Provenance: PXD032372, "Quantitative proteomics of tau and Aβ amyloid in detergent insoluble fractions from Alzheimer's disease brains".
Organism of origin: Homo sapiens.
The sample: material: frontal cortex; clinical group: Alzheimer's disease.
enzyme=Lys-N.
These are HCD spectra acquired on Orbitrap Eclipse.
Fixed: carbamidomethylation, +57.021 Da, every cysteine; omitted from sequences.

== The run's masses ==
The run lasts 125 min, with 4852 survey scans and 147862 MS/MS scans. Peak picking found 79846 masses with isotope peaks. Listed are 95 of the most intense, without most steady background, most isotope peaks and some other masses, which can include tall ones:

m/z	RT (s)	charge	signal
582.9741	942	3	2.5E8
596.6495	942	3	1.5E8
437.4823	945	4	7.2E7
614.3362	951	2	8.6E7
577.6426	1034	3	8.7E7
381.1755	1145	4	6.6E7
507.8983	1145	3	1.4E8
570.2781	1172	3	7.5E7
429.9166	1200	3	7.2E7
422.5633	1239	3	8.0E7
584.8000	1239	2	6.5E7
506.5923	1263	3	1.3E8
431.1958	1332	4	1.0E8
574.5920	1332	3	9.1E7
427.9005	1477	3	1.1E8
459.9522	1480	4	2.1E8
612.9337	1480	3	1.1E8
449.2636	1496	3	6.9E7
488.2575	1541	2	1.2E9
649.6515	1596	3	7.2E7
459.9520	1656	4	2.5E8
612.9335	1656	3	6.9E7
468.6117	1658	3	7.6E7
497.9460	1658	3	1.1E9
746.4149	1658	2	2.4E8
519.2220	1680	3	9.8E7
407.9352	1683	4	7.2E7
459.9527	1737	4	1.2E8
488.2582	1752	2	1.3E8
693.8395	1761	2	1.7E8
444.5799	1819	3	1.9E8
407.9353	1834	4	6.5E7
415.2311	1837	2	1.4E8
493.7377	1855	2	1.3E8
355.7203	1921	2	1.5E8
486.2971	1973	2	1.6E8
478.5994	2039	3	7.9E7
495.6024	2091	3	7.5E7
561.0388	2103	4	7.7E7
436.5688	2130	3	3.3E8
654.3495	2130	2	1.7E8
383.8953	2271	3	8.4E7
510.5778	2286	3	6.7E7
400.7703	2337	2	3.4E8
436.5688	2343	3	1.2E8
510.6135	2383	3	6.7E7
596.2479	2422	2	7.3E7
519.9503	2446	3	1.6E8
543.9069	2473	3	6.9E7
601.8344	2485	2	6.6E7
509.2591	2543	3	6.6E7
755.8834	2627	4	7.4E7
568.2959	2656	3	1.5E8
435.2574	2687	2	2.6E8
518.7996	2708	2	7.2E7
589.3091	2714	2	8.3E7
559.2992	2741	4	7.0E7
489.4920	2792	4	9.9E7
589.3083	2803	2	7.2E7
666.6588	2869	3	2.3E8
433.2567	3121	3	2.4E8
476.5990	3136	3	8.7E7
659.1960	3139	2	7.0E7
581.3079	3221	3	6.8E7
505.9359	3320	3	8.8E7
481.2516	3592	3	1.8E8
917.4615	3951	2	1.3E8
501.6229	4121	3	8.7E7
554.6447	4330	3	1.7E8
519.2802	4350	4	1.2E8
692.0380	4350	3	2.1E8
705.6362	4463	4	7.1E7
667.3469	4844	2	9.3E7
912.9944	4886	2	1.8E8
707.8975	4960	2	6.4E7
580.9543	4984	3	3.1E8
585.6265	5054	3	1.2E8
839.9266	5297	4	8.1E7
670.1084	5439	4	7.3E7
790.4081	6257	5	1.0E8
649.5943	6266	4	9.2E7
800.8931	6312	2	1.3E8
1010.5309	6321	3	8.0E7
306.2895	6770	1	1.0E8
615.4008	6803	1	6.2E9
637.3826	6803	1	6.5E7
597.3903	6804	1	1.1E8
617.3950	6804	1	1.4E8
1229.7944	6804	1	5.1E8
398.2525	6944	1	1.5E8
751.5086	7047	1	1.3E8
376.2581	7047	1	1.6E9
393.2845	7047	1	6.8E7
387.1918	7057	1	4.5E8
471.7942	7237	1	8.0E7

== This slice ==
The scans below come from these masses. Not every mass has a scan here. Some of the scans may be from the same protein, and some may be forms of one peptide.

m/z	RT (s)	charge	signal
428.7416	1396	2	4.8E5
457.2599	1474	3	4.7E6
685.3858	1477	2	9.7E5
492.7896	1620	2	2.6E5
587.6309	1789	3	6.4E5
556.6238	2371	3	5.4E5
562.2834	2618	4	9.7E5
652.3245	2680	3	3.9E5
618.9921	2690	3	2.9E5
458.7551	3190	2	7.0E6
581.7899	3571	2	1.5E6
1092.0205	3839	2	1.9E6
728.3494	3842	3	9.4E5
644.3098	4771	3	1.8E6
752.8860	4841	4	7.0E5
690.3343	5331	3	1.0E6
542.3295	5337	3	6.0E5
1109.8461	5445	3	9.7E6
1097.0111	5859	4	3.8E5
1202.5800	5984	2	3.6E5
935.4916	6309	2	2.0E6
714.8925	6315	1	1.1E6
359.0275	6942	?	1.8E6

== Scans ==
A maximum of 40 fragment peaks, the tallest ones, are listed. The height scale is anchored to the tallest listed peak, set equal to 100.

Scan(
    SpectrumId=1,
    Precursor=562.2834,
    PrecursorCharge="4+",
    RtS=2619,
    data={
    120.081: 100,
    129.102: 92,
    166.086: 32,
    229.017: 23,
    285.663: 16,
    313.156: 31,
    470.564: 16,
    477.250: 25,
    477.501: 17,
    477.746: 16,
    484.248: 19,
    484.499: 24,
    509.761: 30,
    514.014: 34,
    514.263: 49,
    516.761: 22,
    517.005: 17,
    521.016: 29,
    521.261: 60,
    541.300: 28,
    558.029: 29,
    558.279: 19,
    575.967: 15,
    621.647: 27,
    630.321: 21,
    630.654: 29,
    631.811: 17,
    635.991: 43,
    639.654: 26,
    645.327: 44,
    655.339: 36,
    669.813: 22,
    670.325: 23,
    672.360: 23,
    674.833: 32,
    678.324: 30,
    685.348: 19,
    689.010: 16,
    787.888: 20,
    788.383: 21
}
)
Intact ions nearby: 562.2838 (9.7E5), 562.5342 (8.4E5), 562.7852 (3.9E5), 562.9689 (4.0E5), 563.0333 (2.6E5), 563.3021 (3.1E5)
Proposed peptide: KRLGCGPEGERDIKEHAFF
Posterior probability: 90%
From: Protein kinase C beta type (PRKCB, P05771)
Labelled peaks: 120.081 immonium F, 166.086 y1, 313.156 y2, 514.263 internal-ERDI, 521.261 y4, 558.029 p-NH3 4+, 558.279 p-NH3 4+ 13C, 575.967 b15 3+, 621.647 b16 3+, 645.327 b17 3+, 655.339 b6-NH3, 669.813 b12-NH3 2+, 672.360 b6, 674.833 y11 2+, 678.324 b12 2+, 787.888 y13 2+, 788.383 y13 2+ 13C

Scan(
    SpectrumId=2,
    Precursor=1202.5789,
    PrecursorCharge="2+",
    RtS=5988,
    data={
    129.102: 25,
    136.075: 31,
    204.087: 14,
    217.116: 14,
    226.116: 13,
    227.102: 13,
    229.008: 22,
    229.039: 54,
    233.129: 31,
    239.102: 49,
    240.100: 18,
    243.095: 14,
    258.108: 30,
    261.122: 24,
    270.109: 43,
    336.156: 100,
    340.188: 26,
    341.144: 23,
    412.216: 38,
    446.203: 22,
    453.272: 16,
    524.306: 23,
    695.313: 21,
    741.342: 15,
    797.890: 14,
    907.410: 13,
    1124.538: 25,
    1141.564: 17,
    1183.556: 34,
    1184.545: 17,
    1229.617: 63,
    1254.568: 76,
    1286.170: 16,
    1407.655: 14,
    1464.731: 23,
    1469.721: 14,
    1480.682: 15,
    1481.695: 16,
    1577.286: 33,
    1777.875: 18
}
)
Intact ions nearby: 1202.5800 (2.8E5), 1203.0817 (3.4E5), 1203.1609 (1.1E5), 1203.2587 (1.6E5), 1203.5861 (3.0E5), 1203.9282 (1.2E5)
Proposed peptide: KTFCGTPDYIAPEIIAYQPYG
Posterior probability: 90%
From: Protein kinase C beta type (PRKCB, P05771)
Labelled peaks: 136.075 immonium Y, 239.102 y2, 336.156 y3, 340.188 internal-PEI, 446.203 y4-H2O, 453.272 internal-PEII, 524.306 internal-PEIIA, 695.313 b6, 907.410 b8, 1183.556 b10, 1254.568 b11, 1480.682 b13, 1481.695 b13 13C, 1777.875 b16

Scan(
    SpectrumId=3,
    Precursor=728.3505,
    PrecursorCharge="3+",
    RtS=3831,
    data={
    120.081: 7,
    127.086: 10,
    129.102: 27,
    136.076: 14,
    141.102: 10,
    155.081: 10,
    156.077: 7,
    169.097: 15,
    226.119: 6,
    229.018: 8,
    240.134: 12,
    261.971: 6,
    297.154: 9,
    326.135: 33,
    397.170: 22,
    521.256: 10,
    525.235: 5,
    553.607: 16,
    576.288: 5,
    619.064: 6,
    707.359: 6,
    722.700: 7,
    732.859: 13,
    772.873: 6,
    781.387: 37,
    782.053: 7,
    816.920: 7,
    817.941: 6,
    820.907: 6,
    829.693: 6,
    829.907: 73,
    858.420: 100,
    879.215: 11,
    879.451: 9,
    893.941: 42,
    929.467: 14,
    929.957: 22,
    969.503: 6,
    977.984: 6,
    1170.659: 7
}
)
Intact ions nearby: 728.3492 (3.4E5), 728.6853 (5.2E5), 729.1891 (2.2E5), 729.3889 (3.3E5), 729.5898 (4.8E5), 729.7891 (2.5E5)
Proposed peptide: [Acetyl]-ADPAAGPPPSEGEESTVRFAR
Posterior probability: 90%
From: Protein kinase C beta type (PRKCB, P05771)
Labelled peaks: 120.081 immonium F, 127.086 internal-GP-CO, 141.102 internal-PA-CO, 155.081 internal-GP, 169.097 internal-PA, 226.119 internal-AGP, 240.134 internal-PAA, 297.154 internal-PAAG, 326.135 b3, 397.170 b4, 525.235 b6, 576.288 y10 2+, 732.859 y13 2+, 772.873 y14-NH3 2+, 781.387 y14 2+, 820.907 y15-H2O 2+, 829.907 y15 2+, 858.420 y16 2+, 893.941 y17 2+, 929.467 y18 2+, 977.984 y19 2+

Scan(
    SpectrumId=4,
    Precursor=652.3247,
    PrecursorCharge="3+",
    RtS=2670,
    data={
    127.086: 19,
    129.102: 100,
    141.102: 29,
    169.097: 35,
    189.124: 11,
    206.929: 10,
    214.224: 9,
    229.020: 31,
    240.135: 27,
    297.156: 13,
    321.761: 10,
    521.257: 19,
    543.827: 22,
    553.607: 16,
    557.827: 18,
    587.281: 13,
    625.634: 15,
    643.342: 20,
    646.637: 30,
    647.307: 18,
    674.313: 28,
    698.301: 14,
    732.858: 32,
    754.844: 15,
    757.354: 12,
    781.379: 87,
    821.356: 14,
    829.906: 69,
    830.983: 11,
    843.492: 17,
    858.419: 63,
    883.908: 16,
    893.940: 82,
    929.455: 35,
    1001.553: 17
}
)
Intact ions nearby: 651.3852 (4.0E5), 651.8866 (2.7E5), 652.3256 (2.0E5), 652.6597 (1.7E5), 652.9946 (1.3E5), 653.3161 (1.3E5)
Relative to scan 3, the neutral mass is about 228.08 Da lighter. Recurring here: that scan's y13 2+, y14 2+, y15 2+, y16 2+, y17 2+ and y18 2+. Moved by the same mass: scan 3's b4 to 169.097 (b2 here), b6 to 297.156 (b4 here).
Proposed peptide: PAAGPPPSEGEESTVRFAR
Posterior probability: 90%
From: Protein kinase C beta type (PRKCB, P05771)
Labelled peaks: 141.102 a2, 169.097 b2, 240.135 b3, 297.156 b4, 732.858 y13 2+, 781.379 y14 2+, 829.906 y15 2+, 858.419 y16 2+, 893.940 y17 2+, 929.455 y18 2+

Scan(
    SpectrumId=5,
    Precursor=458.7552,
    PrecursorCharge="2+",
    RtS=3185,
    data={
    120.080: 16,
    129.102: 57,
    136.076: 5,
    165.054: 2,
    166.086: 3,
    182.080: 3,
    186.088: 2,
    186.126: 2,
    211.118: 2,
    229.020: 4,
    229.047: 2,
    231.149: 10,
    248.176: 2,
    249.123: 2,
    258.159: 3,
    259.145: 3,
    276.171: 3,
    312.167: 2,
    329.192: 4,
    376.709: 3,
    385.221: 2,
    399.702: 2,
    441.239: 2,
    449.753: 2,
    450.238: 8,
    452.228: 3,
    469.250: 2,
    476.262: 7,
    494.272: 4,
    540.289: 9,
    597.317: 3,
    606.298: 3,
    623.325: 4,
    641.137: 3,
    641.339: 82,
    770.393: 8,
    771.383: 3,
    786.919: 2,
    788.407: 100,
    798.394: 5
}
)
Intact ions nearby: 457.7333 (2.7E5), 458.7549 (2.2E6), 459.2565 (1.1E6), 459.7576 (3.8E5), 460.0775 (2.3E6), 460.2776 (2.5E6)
Proposed peptide: KFTARFF
Posterior probability: 98%
From: Protein kinase C beta type (PRKCB, P05771) (or a close relative)
Labelled peaks: 120.080 immonium F, 166.086 y1, 248.176 a2, 249.123 internal-FT, 258.159 b2-H2O, 259.145 b2-NH3, 276.171 b2, 312.167 y5-H2O 2+, 329.192 internal-TAR, 449.753 p-H2O 2+, 450.238 p-NH3 2+, 452.228 y3-NH3, 469.250 y3, 476.262 internal-FTAR, 540.289 y4, 623.325 y5-H2O, 641.339 y5, 770.393 y6-H2O, 771.383 y6-NH3, 788.407 y6

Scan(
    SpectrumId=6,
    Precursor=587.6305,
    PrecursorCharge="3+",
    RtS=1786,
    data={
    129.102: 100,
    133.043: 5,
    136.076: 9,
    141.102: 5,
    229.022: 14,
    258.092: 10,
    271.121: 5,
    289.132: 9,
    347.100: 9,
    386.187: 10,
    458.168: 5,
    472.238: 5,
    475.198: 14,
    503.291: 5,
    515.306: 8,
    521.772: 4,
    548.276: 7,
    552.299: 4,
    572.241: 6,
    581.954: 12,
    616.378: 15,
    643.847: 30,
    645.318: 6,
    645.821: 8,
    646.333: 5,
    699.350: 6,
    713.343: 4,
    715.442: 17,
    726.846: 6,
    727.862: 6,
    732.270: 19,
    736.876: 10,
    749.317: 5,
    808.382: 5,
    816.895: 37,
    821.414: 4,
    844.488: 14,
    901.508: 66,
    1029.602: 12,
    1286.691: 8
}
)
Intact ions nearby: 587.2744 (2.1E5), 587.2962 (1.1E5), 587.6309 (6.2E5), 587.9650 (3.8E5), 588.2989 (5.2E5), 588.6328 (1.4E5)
Proposed peptide: KCGEPCKGEVLRVQT
Posterior probability: 99%
From: Actin-binding LIM protein 1 (ABLIM1, O14639)
Labelled peaks: 133.043 immonium C(cam), 258.092 internal-PC, 271.121 b2-H2O, 289.132 b2, 347.100 internal-CGE, 386.187 internal-PCK, 458.168 b4-NH3, 475.198 b4, 503.291 y4, 515.306 y9 2+, 572.241 b5, 581.954 p-NH3 3+, 616.378 y5, 643.847 y11 2+, 715.442 y6, 732.270 b6, 736.876 y13 2+, 808.382 y14-NH3 2+, 816.895 y14 2+, 821.414 b14 2+, 844.488 y7, 901.508 y8, 1029.602 y9, 1286.691 y11

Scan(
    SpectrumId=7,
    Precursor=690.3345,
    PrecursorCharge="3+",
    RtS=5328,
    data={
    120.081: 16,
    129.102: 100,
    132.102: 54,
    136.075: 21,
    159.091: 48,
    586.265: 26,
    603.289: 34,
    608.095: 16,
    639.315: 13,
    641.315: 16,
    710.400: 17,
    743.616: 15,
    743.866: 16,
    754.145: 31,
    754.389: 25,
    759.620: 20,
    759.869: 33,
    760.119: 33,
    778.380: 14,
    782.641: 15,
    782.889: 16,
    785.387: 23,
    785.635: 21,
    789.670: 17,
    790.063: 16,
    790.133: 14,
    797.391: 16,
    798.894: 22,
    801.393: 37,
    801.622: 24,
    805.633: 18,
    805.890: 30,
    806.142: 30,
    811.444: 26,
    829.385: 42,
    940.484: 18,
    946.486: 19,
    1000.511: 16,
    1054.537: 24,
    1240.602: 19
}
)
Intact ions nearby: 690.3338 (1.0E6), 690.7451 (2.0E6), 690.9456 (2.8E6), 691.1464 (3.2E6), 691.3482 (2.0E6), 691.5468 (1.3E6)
Proposed peptide: KCSLNPEWNETFRFQL
Posterior probability: 90%
From: Protein kinase C beta type (PRKCB, P05771)
Labelled peaks: 120.081 immonium F, 132.102 y1, 159.091 immonium W, 586.265 b5-NH3, 603.289 b5, 710.400 y5, 801.393 a7, 811.444 y6, 829.385 b7, 940.484 y7, 1054.537 y8, 1240.602 y9

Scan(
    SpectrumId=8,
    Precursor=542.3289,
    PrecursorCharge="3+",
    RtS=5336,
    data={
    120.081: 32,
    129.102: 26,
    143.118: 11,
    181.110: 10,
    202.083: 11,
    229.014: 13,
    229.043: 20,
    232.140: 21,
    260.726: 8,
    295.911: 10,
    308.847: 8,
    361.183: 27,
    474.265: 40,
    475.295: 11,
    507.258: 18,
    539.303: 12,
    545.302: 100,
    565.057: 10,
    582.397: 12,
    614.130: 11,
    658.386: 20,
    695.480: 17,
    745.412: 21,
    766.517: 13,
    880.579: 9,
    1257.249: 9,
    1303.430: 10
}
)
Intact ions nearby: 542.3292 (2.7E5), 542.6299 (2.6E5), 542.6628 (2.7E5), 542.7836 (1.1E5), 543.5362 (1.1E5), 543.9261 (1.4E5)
Proposed peptide: KLGLLGLANSLAIEGR
Posterior probability: 99%
From: Peroxisomal multifunctional enzyme type 2 (HSD17B4, P51659)
Labelled peaks: 202.083 internal-NS, 232.140 y2, 361.183 y3, 474.265 y4, 475.295 b10-H2O 2+, 545.302 y5, 582.397 b6, 658.386 y6, 695.480 b7, 745.412 y7, 766.517 b8

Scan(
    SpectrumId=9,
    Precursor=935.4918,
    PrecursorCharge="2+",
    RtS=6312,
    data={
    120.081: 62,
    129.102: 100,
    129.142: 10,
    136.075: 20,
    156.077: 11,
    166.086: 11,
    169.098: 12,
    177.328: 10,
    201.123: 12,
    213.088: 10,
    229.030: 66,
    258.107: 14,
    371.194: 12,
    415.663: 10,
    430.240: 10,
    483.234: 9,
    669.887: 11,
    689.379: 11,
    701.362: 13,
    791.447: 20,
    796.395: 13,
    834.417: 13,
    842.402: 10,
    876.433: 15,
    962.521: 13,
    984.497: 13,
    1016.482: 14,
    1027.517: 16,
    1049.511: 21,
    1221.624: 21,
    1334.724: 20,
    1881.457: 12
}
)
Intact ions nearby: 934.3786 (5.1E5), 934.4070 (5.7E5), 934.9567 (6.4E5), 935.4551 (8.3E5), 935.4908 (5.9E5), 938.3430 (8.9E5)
Proposed peptide: KMAVTFIGNSTAIQELF
Posterior probability: 90%
From: Tubulin beta chain (TUBB, P07437)
Labelled peaks: 120.081 immonium F, 166.086 y1, 371.194 internal-IQE, 430.240 b4, 791.447 b7, 962.521 b9, 1221.624 b12, 1334.724 b13

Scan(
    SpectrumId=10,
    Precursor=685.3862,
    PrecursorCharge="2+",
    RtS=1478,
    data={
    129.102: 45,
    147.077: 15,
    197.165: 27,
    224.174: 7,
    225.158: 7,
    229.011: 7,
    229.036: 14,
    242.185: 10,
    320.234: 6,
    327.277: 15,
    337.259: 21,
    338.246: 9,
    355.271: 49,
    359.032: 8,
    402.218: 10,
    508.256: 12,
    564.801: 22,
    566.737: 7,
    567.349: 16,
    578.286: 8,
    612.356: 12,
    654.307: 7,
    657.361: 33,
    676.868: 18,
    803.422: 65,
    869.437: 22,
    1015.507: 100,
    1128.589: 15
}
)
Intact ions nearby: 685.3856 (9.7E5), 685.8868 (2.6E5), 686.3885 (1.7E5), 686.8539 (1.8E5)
Proposed peptide: KLIPDPKSESKQ
Posterior probability: 90%
From: Protein kinase C beta type (PRKCB, P05771)
Labelled peaks: 147.077 y1, 224.174 b2-H2O, 225.158 b2-NH3, 242.185 b2, 327.277 a3, 337.259 b3-H2O, 338.246 b3-NH3, 355.271 b3, 402.218 y7 2+, 508.256 y9 2+, 564.801 y10 2+, 567.349 b5, 578.286 y5, 612.356 b11 2+, 654.307 internal-PDPKSE, 657.361 internal-PKSESK, 676.868 p-NH3 2+, 803.422 y7, 1015.507 y9, 1128.589 y10

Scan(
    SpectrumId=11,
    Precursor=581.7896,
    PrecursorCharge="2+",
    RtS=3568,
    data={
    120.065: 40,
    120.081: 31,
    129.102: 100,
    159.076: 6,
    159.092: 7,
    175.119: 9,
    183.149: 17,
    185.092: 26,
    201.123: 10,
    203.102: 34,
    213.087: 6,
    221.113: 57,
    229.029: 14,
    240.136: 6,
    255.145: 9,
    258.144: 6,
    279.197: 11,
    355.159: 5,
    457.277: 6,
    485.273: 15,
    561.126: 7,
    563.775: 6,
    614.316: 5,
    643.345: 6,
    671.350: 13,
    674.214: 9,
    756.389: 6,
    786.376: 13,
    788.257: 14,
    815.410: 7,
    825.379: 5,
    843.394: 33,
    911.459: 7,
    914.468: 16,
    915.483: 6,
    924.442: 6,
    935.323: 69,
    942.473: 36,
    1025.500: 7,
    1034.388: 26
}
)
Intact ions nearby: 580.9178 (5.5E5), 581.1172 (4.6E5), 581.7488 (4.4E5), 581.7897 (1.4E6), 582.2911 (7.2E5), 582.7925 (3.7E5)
Proposed peptide: KENIWDGVTT
Posterior probability: 99%
From: Protein kinase C beta type (PRKCB, P05771)
Labelled peaks: 120.065 y1, 159.092 immonium W, 203.102 y2-H2O, 221.113 y2, 240.136 b2-H2O, 258.144 b2, 355.159 b3-NH3, 457.277 a4, 485.273 b4, 671.350 b5, 786.376 b6, 825.379 b7-H2O, 843.394 b7, 914.468 a8, 942.473 b8, 1025.500 b9-H2O

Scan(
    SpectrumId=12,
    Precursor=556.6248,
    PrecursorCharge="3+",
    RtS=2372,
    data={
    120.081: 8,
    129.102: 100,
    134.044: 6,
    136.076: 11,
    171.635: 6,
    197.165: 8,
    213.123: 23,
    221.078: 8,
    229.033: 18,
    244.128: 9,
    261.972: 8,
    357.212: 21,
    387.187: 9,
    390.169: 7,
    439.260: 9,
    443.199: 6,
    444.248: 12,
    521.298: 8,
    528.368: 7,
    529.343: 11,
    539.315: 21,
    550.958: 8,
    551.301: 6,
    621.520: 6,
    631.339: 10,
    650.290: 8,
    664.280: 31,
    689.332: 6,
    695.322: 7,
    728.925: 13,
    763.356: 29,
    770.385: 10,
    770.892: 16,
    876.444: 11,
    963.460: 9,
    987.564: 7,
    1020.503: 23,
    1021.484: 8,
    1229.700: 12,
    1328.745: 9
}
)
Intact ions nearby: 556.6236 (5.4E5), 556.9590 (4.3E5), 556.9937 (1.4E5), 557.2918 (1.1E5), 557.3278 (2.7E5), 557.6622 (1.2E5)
Proposed peptide: KYDLKGSLVSREASD
Posterior probability: 99%
From: Phosphatidylinositol 5-phosphate 4-kinase type-2 gamma (PIP4K2C, Q8TBX8)
Labelled peaks: 134.044 y1, 136.076 immonium Y, 221.078 y2, 357.212 internal-DLK, 390.169 b3-NH3, 444.248 b8-H2O 2+, 550.958 p-NH3 3+, 631.339 y12 2+, 664.280 y6, 763.356 y7, 770.385 y14 2+, 770.892 y14 2+ 13C, 876.444 y8, 963.460 y9, 987.564 b9-NH3, 1020.503 y10, 1229.700 b11-H2O

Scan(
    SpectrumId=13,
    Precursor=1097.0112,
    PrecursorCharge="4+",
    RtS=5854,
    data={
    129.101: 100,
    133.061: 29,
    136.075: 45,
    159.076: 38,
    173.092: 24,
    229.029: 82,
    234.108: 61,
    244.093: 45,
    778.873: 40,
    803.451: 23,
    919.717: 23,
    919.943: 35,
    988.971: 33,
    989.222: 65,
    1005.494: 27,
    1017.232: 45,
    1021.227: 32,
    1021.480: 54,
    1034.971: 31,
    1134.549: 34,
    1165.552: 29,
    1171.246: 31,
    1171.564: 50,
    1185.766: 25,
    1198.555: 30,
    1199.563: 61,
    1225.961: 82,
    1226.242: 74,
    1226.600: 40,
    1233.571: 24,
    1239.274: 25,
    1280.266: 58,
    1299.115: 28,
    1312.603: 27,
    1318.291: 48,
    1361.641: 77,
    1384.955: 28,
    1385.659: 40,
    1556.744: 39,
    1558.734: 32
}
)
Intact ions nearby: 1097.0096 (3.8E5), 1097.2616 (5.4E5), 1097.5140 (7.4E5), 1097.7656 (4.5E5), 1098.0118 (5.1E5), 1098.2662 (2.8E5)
Proposed peptide: KFWEVISDEHGIDPTGTYHGDSDLQLDRISVYYNEATGG
Posterior probability: 60%
From: Tubulin beta chain (TUBB, P07437), if the peptide is right
Labelled peaks: 133.061 y2, 136.075 immonium Y, 234.108 y3, 778.873 b13 2+, 803.451 b6, 1005.494 b8, 1134.549 b9, 1171.246 b31 3+, 1312.603 y12-NH3, 1556.744 b13

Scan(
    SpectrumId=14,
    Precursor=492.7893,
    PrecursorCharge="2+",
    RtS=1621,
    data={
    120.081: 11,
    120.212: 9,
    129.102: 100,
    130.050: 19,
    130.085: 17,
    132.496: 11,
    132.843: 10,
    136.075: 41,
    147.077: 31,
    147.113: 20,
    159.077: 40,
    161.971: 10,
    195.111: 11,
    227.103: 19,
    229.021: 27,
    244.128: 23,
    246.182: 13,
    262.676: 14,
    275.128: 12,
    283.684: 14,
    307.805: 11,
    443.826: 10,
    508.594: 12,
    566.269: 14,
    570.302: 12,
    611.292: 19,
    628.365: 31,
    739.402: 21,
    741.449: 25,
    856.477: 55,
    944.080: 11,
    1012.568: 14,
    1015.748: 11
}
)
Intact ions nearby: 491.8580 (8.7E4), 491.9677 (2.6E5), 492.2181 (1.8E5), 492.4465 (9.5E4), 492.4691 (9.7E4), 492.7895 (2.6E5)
Proposed peptide: KDIGPEVVK
Posterior probability: 99%
From: Peroxisomal multifunctional enzyme type 2 (HSD17B4, P51659)
Labelled peaks: 129.102 y1-H2O, 130.085 y1-NH3, 147.113 y1, 227.103 b2-NH3, 244.128 b2, 246.182 y2, 628.365 y6, 739.402 b7, 741.449 y7, 856.477 y8

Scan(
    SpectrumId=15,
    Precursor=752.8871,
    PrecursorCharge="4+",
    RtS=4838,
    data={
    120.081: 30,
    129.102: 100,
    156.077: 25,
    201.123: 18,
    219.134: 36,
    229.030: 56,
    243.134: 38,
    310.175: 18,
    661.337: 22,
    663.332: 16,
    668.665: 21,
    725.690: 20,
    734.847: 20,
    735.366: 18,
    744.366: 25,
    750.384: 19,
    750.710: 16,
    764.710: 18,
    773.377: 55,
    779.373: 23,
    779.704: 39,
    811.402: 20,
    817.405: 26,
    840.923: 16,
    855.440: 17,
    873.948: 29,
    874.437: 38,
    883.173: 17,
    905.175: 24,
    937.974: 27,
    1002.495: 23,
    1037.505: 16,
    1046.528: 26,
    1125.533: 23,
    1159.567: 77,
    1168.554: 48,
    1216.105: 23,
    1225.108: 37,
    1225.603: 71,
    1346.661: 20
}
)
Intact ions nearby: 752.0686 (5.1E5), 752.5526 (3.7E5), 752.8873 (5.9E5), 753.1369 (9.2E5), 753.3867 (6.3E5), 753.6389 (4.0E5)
Proposed peptide: KKICDFENASKPQSIQESTGSIIEVLS
Posterior probability: 90%
From: Peroxisomal multifunctional enzyme type 2 (HSD17B4, P51659)
Labelled peaks: 120.081 immonium F, 129.102 b2 2+, 201.123 y2-H2O, 219.134 y2, 243.134 internal-IE, 661.337 b11 2+, 668.665 b17 3+, 779.373 b21 3+, 779.704 b21 3+ 13C, 817.405 b14 2+, 873.948 b15 2+, 937.974 b16 2+, 1002.495 b17 2+, 1037.505 b18-NH3 2+, 1159.567 b21-H2O 2+, 1168.554 b21 2+, 1216.105 b22-H2O 2+, 1225.108 b22 2+, 1225.603 b22 2+ 13C

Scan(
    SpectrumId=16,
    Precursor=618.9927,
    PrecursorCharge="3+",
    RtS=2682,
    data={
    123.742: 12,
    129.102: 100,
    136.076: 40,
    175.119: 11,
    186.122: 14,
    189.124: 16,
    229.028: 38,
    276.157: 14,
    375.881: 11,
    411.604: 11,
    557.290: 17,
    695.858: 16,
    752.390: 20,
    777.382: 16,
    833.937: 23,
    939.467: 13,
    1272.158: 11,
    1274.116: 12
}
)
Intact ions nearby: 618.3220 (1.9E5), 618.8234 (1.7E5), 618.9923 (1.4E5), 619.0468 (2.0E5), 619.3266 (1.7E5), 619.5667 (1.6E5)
Proposed peptide: KVM[Oxidation]LSERKGTDELYAV
Posterior probability: 60%
From: Protein kinase C beta type (PRKCB, P05771), if the peptide is right
Labelled peaks: 136.076 immonium Y, 189.124 y2, 695.858 b12 2+, 752.390 b13 2+, 833.937 b14 2+

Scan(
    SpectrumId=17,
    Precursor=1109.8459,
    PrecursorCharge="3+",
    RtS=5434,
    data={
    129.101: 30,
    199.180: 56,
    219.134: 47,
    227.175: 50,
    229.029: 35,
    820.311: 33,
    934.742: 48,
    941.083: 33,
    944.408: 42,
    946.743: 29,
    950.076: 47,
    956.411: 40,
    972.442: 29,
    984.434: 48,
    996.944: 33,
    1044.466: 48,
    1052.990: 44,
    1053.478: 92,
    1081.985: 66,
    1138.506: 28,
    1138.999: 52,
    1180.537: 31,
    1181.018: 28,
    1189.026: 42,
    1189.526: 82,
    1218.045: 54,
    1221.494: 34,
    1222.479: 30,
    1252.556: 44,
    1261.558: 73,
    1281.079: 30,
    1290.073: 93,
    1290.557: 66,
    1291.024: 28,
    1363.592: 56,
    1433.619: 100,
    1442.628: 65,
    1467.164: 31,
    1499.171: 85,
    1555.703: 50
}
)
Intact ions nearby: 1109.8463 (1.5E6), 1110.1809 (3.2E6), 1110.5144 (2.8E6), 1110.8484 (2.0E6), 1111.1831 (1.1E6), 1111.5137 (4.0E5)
Proposed peptide: KEAESCDCLQGFQLTHSLGGGTGSGM[Oxidation]GTLLIS
Posterior probability: 55%
Runners-up: KEAESCDCLQGFQLTHSLGGGTGSGM[Oxidation]GTLLLS - 5%
The I/L forms fit the peaks equally well.
From: Tubulin beta chain (TUBB, P07437) (or a close relative), if the peptide is right
Labelled peaks for the first candidate: 219.134 y2, 820.311 b7, 944.408 b16-NH3 2+, 1044.466 b18-NH3 2+, 1052.990 b18 2+, 1138.506 b21 2+, 1138.999 b21 2+ 13C, 1189.026 b22 2+, 1189.526 b22 2+ 13C, 1221.494 b10, 1252.556 b24-NH3 2+, 1433.619 b28-NH3 2+

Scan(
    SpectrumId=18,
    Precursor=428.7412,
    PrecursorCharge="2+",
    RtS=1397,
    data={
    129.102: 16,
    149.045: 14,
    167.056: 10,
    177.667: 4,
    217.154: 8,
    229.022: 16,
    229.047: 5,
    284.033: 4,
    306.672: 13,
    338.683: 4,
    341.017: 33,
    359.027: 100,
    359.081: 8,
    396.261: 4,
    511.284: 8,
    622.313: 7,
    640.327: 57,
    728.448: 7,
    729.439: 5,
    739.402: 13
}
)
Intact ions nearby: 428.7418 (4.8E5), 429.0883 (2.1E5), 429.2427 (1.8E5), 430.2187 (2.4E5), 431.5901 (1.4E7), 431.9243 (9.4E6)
Proposed peptide: KDIGPEVV
Posterior probability: 90%
From: Peroxisomal multifunctional enzyme type 2 (HSD17B4, P51659)
Labelled peaks: 217.154 y2, 511.284 b5, 622.313 b6-H2O, 640.327 b6, 739.402 b7

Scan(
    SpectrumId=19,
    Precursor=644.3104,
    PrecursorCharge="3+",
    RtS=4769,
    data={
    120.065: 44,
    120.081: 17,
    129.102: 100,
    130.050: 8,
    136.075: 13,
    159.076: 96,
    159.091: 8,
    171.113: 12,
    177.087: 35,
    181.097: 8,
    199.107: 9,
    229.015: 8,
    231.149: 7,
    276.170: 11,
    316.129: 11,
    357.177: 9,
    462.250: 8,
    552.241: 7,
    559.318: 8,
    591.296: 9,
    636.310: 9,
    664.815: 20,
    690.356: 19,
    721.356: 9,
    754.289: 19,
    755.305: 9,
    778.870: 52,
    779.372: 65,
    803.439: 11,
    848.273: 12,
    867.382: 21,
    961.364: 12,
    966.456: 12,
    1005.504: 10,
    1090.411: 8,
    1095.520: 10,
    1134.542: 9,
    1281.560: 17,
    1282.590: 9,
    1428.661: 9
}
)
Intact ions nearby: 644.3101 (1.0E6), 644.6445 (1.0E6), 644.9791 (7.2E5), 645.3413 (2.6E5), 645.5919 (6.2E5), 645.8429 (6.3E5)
Proposed peptide: KFWEVISDEHGIDPTGT
Posterior probability: 99%
From: Tubulin beta chain (TUBB, P07437) (or a close relative)
Labelled peaks: 120.065 y1, 120.081 immonium F, 159.076 y2-H2O, 159.091 immonium W, 171.113 internal-GI, 177.087 y2, 181.097 internal-PT-H2O, 199.107 internal-PT, 276.170 b2, 316.129 internal-WE, 357.177 y4-H2O, 462.250 b3, 591.296 b4, 636.310 b10 2+, 664.815 b11 2+, 690.356 b5, 721.356 b12 2+, 778.870 b13 2+, 779.372 y8-H2O, 803.439 b6, 1005.504 b8, 1134.542 b9

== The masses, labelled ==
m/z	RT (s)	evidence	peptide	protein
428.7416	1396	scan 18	KDIGPEVV	HSD17B4
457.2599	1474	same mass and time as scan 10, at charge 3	KLIPDPKSESKQ	PRKCB
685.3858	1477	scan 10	KLIPDPKSESKQ	PRKCB
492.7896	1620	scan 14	KDIGPEVVK	HSD17B4
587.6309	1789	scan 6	KCGEPCKGEVLRVQT	ABLIM1
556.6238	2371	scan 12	KYDLKGSLVSREASD	PIP4K2C
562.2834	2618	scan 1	KRLGCGPEGERDIKEHAFF	PRKCB
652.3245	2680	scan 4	PAAGPPPSEGEESTVRFAR	PRKCB
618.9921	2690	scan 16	KVM[Oxidation]LSERKGTDELYAV (uncertain)	PRKCB, if the peptide is right
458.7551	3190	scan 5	KFTARFF	PRKCB (or a close relative)
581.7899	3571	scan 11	KENIWDGVTT	PRKCB
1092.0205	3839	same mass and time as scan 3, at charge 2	[Acetyl]-ADPAAGPPPSEGEESTVRFAR	PRKCB
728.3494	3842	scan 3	[Acetyl]-ADPAAGPPPSEGEESTVRFAR	PRKCB
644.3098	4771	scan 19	KFWEVISDEHGIDPTGT	TUBB (or a close relative)
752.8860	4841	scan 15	KKICDFENASKPQSIQESTGSIIEVLS	HSD17B4
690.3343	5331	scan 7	KCSLNPEWNETFRFQL	PRKCB
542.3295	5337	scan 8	KLGLLGLANSLAIEGR	HSD17B4
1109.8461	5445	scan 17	KEAESCDCLQGFQLTHSLGGGTGSGM[Oxidation]GTLLIS (uncertain)	TUBB (or a close relative), if the peptide is right
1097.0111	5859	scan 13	KFWEVISDEHGIDPTGTYHGDSDLQLDRISVYYNEATGG (uncertain)	TUBB, if the peptide is right
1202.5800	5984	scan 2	KTFCGTPDYIAPEIIAYQPYG	PRKCB
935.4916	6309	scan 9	KMAVTFIGNSTAIQELF	TUBB
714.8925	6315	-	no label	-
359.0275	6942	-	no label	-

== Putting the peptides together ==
- Scans 1, 2, 3, 4, 5, 7, 10 and 11: 8 peptides of Protein kinase C beta type (PRKCB, P05771). These scans cover residues 2-22, 38-44, 199-210, 216-231, 489-519 and 582-600 of its 671 residues. 1 of the peptides could also come from a close relative. Scan 16 may belong here too.
- Scans 8, 14, 15 and 18: 4 peptides of Peroxisomal multifunctional enzyme type 2 (HSD17B4, P51659). These scans cover residues 168-183, 274-300 and 636-644 of its 736 residues.
- Scans 9 and 19: 2 peptides of Tubulin beta chain (TUBB, P07437). These scans cover residues 19-35 and 362-378 of its 444 residues. 1 of the peptides could also come from a close relative. Scans 13 and 17 may belong here too.